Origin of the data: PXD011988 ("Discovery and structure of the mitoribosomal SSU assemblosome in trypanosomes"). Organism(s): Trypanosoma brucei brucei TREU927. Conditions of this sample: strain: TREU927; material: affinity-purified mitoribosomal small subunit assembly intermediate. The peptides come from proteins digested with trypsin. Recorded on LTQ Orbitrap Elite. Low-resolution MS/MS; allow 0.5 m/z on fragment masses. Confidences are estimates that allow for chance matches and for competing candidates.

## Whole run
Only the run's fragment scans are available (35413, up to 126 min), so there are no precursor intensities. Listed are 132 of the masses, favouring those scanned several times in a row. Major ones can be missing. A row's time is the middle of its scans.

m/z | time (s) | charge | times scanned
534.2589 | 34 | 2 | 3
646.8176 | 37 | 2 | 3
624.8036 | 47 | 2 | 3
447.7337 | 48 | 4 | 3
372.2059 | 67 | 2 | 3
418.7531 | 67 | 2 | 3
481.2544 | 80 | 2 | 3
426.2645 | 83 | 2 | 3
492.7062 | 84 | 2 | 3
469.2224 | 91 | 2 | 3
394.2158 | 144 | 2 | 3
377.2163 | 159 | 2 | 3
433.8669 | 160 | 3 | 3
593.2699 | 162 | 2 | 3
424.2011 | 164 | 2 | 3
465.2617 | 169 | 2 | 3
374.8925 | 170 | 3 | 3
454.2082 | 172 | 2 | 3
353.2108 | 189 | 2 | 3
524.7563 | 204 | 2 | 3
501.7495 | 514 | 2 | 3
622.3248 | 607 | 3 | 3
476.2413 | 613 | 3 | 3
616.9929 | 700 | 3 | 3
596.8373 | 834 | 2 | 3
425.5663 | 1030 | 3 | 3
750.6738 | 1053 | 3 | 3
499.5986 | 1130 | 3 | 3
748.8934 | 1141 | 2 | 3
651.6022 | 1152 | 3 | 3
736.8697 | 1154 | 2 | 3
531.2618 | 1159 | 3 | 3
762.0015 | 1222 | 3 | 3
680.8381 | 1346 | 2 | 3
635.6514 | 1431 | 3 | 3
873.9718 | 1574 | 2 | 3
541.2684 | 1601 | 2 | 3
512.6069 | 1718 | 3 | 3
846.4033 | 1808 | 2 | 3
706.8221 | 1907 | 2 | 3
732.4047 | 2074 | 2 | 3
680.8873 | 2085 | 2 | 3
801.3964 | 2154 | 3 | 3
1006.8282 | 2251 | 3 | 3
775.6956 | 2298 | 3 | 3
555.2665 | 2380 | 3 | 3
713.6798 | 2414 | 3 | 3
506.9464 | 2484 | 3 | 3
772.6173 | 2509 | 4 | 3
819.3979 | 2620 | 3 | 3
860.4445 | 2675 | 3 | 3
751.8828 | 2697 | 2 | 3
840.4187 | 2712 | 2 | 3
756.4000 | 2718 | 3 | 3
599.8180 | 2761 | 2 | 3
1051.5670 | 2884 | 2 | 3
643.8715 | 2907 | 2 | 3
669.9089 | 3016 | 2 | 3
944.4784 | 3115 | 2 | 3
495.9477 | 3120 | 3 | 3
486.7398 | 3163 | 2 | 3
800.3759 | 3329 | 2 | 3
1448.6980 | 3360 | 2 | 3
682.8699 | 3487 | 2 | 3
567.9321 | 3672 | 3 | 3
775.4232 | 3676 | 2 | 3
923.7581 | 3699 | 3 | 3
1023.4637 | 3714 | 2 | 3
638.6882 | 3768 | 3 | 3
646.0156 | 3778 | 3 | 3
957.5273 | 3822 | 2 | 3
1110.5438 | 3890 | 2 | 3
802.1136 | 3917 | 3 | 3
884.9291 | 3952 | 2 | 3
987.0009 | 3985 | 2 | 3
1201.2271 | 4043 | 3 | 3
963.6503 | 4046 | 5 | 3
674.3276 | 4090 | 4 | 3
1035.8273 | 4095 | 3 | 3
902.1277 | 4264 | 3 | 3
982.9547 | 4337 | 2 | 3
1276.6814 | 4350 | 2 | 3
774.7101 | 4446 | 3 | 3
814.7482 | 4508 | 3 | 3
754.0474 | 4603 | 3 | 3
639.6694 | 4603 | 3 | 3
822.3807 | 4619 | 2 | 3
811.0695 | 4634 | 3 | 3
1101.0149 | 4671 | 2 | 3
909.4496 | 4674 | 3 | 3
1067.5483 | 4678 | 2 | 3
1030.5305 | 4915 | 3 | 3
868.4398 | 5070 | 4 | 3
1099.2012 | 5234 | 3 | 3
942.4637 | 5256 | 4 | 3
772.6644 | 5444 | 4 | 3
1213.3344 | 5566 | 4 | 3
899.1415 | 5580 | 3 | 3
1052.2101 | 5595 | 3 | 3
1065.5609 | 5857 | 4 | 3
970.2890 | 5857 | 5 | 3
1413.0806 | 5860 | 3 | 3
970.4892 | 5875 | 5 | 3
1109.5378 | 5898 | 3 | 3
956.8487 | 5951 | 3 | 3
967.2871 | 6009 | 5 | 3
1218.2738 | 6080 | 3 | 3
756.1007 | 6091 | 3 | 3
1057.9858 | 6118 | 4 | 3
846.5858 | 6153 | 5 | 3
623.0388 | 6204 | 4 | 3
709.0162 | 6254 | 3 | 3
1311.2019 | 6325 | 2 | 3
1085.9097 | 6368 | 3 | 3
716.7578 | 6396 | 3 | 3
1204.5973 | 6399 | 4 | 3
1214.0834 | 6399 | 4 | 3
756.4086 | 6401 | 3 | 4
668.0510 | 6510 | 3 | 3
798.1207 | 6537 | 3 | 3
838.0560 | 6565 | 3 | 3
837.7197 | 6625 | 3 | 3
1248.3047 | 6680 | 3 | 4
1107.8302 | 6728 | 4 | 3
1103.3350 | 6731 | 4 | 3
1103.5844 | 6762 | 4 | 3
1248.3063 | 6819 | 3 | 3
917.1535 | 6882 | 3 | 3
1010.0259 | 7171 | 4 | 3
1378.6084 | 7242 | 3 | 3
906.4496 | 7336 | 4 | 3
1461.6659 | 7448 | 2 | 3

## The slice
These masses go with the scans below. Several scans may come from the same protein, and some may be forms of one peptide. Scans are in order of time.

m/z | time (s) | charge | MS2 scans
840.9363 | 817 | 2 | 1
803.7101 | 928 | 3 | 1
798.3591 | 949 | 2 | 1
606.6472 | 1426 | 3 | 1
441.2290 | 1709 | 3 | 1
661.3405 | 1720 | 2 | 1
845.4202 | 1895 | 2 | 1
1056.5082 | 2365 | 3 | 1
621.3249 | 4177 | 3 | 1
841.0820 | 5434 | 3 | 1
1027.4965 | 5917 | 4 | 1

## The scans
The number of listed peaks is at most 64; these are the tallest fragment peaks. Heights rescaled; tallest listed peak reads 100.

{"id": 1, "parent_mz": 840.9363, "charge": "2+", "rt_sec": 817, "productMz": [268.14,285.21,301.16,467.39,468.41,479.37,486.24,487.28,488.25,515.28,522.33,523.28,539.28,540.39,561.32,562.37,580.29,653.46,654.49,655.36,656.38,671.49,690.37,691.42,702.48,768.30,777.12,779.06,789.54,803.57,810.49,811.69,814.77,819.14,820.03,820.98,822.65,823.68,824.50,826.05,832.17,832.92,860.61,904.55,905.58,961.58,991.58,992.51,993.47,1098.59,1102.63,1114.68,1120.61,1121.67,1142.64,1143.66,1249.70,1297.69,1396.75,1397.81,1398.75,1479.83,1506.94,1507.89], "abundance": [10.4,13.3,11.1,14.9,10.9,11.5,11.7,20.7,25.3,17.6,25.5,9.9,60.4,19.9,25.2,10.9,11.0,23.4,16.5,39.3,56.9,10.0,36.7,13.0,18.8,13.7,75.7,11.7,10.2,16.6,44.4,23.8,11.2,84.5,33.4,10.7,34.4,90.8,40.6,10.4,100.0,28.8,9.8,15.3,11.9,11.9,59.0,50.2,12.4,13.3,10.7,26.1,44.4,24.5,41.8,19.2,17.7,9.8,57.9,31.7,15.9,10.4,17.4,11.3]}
Best match: KRFEESTTYPGPIR
P(correct): 99%
Peak assignments:
y5 539.28
y6 702.48
y7 803.57
y8 904.55
y9 991.58
y10 1120.61
y11 1249.70
y12 1396.75
y13++ 777.12
b2 285.21
b4 561.32
b5 690.37
b9 1142.64
y5-NH3 522.33
b2-NH3 268.14
b8-H2O 961.58
p-H2O++ 832.17
y5-NH3 M+1 523.28
y5 M+1 540.39
b4 M+1 562.37
b5 M+1 691.42
y10 M+1 1121.67
b9 M+1 1143.66
y12 M+1 1397.81

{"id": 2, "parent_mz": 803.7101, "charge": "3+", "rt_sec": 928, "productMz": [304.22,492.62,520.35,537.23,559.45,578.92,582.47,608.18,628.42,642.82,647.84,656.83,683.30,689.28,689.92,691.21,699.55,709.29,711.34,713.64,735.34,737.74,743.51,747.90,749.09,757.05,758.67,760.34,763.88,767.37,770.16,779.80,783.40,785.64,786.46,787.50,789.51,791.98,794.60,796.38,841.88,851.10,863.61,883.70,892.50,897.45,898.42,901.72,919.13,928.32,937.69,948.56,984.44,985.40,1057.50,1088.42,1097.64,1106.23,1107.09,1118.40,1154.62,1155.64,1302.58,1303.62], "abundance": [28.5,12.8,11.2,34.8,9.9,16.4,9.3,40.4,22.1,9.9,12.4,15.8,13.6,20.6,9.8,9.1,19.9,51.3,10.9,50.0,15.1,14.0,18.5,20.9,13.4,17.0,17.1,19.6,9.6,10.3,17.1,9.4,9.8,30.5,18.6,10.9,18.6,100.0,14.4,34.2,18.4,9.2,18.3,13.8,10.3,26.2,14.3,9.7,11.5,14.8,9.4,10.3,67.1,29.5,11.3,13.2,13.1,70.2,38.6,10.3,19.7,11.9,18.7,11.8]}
Best match: TPPTASKPSSSDVGISTSTADC[Carbamidomethyl]SR
P(correct): 99%
Peak assignments:
y4 537.23
y5 608.18
y6 709.29
y7 796.38
y8 897.45
y9 984.44
y21++ 1057.50
y22++ 1106.23
b7 683.30
b12++ 578.92
b13++ 628.42
b14++ 656.83
b15++ 713.64
b16++ 757.05
b18++ 851.10
b19++ 901.72
b16-H2O++ 747.90
b19-H2O++ 892.50
y11 or y23++ 1154.62
y8 M+1 898.42
y9 M+1 985.40

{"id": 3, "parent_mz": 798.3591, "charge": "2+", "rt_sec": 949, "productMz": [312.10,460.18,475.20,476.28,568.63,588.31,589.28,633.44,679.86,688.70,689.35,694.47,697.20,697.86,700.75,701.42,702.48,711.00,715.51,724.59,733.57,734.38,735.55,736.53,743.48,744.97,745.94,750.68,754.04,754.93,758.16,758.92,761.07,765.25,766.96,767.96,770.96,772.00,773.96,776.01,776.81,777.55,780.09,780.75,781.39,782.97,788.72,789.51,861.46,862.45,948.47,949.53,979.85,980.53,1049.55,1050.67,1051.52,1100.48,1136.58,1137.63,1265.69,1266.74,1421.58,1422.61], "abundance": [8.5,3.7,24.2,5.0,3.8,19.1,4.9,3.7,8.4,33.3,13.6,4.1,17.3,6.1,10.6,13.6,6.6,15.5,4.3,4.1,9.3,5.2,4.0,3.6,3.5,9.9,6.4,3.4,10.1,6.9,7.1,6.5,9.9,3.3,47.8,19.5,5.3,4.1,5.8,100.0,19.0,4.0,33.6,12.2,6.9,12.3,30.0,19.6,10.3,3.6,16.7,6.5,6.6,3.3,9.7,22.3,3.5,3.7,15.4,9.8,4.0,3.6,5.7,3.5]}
Best match: SDQESTSC[Carbamidomethyl]ILYHR
P(correct): 99%
Peak assignments:
y2 312.10
y3 475.20
y4 588.31
y5 701.42
y6 861.46
y7 948.47
y8 1049.55
y9 1136.58
y10 1265.69
y10++ 633.44
y11++ 697.20
b4 460.18
b12 1421.58
y3 M+1 476.28
y4 M+1 589.28
y5 M+1 702.48
y6 M+1 862.45
y7 M+1 949.53
y9 M+1 1137.63
y10 M+1 1266.74
b12 M+1 1422.61

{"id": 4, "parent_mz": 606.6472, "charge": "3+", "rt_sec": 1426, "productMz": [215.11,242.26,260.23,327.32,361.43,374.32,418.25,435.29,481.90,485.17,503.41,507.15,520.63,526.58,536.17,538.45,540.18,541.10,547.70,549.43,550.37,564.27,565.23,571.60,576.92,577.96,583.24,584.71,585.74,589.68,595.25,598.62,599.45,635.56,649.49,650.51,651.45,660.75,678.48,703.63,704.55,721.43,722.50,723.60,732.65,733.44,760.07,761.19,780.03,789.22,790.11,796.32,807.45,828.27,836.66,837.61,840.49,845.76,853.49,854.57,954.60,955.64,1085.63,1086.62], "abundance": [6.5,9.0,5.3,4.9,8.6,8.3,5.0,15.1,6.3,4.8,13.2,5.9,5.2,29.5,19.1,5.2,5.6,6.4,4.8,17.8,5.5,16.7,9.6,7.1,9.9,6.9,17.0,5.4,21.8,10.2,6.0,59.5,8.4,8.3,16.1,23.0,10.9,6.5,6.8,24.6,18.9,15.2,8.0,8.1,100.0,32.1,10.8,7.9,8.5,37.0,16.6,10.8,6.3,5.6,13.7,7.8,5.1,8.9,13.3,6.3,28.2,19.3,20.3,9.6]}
Best match: AGLLGHYQQEAFEARK
P(correct): 99%
Peak assignments:
y3 374.32
y4 503.41
y5 650.51
y6 721.43
y6++ 361.43
y10++ 635.56
y12++ 732.65
y13++ 789.22
y13+++ 526.58
y14++ 845.76
y14+++ 564.27
y15+++ 583.24
b3 242.26
b8 840.49
b12-H2O++ 649.49
b6 or b10++ 549.43
b15++ or y14-H2O++ 836.66
y5 M+1 651.45
y6 M+1 722.50

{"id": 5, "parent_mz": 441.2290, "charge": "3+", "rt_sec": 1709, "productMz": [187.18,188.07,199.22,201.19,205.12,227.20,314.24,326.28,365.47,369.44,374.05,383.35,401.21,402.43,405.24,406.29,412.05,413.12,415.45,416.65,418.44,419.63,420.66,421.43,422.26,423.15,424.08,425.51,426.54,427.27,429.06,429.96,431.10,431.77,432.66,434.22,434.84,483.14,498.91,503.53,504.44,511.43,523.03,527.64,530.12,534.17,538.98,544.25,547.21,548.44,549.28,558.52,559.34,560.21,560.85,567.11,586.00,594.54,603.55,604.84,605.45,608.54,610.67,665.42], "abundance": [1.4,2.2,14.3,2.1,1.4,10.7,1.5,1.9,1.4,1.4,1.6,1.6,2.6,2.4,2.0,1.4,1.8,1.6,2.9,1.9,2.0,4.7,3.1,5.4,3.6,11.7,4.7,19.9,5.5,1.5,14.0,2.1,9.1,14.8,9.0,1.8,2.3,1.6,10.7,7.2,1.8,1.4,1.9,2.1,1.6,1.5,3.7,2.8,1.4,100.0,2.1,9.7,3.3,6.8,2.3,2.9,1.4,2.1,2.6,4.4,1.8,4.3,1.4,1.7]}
Best match: IIVFSGFHGC[Carbamidomethyl]GK
P(correct): 99%
Peak assignments:
y4 421.43
y5 558.52
y8++ 425.51
y9++ 498.91
y10++ 548.44
b2 227.20
a2 199.22
y5 M+1 559.34

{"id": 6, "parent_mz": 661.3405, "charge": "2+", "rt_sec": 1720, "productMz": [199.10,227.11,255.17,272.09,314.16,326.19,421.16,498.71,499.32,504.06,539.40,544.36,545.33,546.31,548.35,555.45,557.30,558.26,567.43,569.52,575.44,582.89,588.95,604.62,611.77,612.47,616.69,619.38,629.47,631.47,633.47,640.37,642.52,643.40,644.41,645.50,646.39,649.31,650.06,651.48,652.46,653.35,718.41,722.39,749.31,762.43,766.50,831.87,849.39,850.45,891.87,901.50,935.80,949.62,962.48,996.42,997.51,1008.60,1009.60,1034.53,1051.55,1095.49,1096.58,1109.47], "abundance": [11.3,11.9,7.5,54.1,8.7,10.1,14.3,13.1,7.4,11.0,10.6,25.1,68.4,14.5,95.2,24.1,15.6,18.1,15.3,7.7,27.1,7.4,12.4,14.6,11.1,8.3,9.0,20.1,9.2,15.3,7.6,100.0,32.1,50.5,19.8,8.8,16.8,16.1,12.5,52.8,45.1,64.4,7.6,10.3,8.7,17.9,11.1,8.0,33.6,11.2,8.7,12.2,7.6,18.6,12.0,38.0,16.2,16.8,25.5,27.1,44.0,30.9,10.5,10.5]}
Same neutral mass as scan 5, at another charge and at about the same time. The peaks in common include that scan's b2, y4, y5, y9++ and y10++.
Best match: IIVFSGFHGC[Carbamidomethyl]GK
P(correct): 99%
Peak assignments:
y4 421.16
y5 558.26
y7 762.43
y8 849.39
y9 996.42
y9++ 498.71
y10 1095.49
y10++ 548.35
b2 227.11
b3 326.19
b8 901.50
a2 199.10
y8 M+1 850.45
y9 M+1 997.51
y10 M+1 1096.58

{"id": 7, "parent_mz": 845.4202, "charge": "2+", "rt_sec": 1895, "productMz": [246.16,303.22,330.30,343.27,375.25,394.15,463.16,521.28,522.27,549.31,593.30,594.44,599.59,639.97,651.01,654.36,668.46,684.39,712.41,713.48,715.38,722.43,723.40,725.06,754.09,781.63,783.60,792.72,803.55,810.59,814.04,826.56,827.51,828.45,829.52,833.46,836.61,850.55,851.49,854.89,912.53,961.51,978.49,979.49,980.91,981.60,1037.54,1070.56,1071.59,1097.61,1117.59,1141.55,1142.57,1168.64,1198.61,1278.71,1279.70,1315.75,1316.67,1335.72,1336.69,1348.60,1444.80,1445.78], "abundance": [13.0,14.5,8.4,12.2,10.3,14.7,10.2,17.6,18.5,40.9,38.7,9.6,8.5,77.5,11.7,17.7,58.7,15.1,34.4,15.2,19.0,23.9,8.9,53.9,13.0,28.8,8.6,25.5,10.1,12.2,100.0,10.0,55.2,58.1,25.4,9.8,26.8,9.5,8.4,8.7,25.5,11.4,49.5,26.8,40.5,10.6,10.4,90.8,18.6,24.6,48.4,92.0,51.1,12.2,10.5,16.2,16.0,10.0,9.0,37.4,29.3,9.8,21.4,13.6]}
Against scan 4, the neutral mass is about 128.09 Da lighter. Moved by the same mass: scan 4's b8 to 712.41 (b7 here), y3 to 246.16 (y2 here), y4 to 375.25 (y3 here), y5 to 522.27 (y4 here), y6 to 593.30 (y5 here).
Best match: AGLLGHYQQEAFEAR
P(correct): 99%
Peak assignments:
y2 246.16
y3 375.25
y4 522.27
y5 593.30
y6 722.43
y7 850.55
y8 978.49
y9 1141.55
y10 1278.71
y10++ 639.97
y11 1335.72
y11++ 668.46
y12++ 725.06
y13++ 781.63
b6 549.31
b7 712.41
b10 1097.61
b11 1168.64
b12 1315.75
b13 1444.80
y8-NH3 961.51
a6 521.28
a7 684.39
p-H2O++ 836.61
y5 M+1 594.44
b7 M+1 713.48
y6 M+1 723.40
y8 M+1 979.49
y9 M+1 1142.57
y10 M+1 1279.70
b12 M+1 1316.67
y11 M+1 1336.69
b13 M+1 1445.78

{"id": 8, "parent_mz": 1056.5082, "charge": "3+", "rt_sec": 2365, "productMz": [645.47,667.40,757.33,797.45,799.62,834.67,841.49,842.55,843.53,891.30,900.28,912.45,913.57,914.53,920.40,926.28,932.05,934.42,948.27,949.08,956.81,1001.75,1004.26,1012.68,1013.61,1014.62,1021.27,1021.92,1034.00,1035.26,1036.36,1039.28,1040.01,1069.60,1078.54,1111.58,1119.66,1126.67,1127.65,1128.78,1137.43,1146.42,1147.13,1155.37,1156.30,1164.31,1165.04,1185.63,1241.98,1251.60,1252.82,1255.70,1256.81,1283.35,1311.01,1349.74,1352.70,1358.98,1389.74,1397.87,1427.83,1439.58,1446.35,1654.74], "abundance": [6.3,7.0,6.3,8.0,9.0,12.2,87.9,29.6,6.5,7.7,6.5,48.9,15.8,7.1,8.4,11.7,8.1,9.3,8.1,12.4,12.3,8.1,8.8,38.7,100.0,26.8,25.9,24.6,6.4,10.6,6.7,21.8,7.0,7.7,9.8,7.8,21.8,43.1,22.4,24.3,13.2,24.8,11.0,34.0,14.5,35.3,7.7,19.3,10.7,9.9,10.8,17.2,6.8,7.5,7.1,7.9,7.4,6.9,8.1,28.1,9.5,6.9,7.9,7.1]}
Best match: DSTAPDVLNHSNTSNTSGNEITAPVNLSSPK
P(correct): 99%
Peak assignments:
y6 645.47
y8 841.49
y9 912.45
y10 1013.61
y11 1126.67
y12 1255.70
y15++ 757.33
y24++ 1241.98
y27+++ 932.05
b11 1137.43
b12 1251.60
b14 1439.58
b16 1654.74
b19++ 956.81
b20++ 1021.27
b22++ 1128.78
b23++ 1164.31
b20-H2O++ 1012.68
y8 M+1 842.55
y9 M+1 913.57
y10 M+1 1014.62
y11 M+1 1127.65
y12 M+1 1256.81

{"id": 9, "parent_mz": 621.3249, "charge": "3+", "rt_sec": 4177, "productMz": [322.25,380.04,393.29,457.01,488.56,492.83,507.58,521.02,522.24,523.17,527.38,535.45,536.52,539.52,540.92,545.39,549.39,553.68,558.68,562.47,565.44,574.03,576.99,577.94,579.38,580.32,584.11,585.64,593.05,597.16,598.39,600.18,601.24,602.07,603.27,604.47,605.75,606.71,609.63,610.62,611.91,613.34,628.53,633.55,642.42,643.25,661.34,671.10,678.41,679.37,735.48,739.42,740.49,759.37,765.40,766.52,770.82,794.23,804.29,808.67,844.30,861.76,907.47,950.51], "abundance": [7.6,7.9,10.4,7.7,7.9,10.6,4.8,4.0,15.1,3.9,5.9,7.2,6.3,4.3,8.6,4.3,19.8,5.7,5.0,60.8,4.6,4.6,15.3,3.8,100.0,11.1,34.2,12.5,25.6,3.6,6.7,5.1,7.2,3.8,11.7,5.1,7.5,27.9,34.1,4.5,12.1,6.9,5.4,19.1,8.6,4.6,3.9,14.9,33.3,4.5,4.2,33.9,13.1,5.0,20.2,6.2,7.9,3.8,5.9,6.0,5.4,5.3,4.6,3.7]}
Best match: LDFHLIPNFSVGEAFR
P(correct): 99%
Peak assignments:
y2 322.25
y3 393.29
y4 522.24
y5 579.38
y6 678.41
y7 765.40
y10++ 562.47
b6 739.42
b8 950.51
b9++ 549.39
b10++ 593.05
b11++ 642.42
b12++ 671.10
y6-NH3 661.34
b11-H2O++ 633.55
b10-H2O++ or y15+++ 584.11
y4 M+1 523.17
y5 M+1 580.32
y6 M+1 679.37
b6 M+1 740.49
y7 M+1 766.52

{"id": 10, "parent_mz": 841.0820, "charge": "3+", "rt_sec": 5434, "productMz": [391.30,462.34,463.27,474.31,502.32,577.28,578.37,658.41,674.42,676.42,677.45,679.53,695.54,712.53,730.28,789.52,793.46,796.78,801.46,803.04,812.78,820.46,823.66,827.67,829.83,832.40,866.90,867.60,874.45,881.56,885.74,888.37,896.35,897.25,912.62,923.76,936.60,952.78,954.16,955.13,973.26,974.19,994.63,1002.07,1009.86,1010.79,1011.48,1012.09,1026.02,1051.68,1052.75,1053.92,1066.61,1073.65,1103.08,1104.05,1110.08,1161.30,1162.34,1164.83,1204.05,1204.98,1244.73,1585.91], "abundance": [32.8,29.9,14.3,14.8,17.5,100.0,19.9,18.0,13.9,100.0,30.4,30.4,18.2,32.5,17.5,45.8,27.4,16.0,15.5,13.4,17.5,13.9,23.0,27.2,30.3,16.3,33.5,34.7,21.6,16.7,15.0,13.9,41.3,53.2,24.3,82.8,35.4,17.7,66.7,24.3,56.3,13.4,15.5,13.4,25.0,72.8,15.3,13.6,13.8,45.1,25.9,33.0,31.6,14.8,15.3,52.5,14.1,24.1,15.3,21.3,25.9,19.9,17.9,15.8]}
Best match: SLGVQNIEAC[Carbamidomethyl]GDLLDFIVDASER
P(correct): 99%
Peak assignments:
y3 391.30
y4 462.34
y5 577.28
y6 676.42
y7 789.52
y8 936.60
y9 1051.68
y10 1164.83
y21++ 1161.30
b7 712.53
b9 912.62
b12 1244.73
b13++ 679.53
b15 1585.91
b15++ 793.46
b16++ 866.90
b17++ 923.76
b18++ 973.26
y6-H2O 658.41
b7-NH3 695.54
y5 M+1 578.37
y6 M+1 677.45
y9 M+1 1052.75

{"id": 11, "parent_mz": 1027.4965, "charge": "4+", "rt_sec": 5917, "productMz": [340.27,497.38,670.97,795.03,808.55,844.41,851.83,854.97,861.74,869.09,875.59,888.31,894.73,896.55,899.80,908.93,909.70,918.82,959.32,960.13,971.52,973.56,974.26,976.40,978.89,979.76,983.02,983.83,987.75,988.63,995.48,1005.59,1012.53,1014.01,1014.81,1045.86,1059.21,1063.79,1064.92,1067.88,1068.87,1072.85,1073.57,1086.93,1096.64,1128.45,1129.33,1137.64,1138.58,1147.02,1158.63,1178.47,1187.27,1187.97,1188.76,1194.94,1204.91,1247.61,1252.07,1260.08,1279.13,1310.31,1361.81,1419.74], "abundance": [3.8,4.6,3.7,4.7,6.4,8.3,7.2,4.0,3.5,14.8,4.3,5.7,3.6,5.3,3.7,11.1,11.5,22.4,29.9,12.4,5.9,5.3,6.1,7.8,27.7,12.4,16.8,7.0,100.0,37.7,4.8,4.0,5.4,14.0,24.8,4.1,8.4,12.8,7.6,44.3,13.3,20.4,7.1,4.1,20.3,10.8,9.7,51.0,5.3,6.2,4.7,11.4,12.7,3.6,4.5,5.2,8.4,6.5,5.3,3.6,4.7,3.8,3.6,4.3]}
Best match: YTNHMIDPLEFLNFVEVAGTNSNDIDELFATVQHGR
P(correct): 85%
Other contenders: something unlisted - 15%
Peak assignments:
y4 497.38
y18++ 987.75
y20++ 1072.85
y23++ 1260.08
b13++ 795.03
b18++ 1067.88
y19-H2O++ 1014.01
y20-H2O++ 1063.79
y16++ or b15-H2O++ 908.93
y17++ or y26-H2O+++ 959.32

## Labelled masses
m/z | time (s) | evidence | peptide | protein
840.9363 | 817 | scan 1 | KRFEESTTYPGPIR | Tb03.48O8.680
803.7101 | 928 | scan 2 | TPPTASKPSSSDVGISTSTADC[Carbamidomethyl]SR | Tb04.26G5.90
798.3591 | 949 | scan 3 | SDQESTSC[Carbamidomethyl]ILYHR | Tb04.26G5.90
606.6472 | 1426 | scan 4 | AGLLGHYQQEAFEARK | Tb03.48O8.680
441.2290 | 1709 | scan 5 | IIVFSGFHGC[Carbamidomethyl]GK | Tb04.26G5.90
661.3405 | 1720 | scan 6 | IIVFSGFHGC[Carbamidomethyl]GK | Tb04.26G5.90
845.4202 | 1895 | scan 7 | AGLLGHYQQEAFEAR | Tb03.48O8.680
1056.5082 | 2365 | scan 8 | DSTAPDVLNHSNTSNTSGNEITAPVNLSSPK | Tb04.26G5.90
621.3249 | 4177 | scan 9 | LDFHLIPNFSVGEAFR | Tb04.26G5.90
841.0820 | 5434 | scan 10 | SLGVQNIEAC[Carbamidomethyl]GDLLDFIVDASER | Tb04.26G5.90
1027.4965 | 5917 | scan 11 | YTNHMIDPLEFLNFVEVAGTNSNDIDELFATVQHGR | Tb04.26G5.90

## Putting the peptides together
- Scans 1, 4 and 7: 3 peptides of Ubiquitin-like domain-containing protein (Tb03.48O8.680, Q582T9). These scans cover residues 11-39 of its 228 residues.
- Scans 2, 3, 5, 6, 8, 9, 10 and 11: 7 peptides of Tuzin (Tb04.26G5.90, Q585L1). These scans cover residues 19-42, 117-147, 261-273, 412-423, 456-478 and 538-589 of its 675 residues.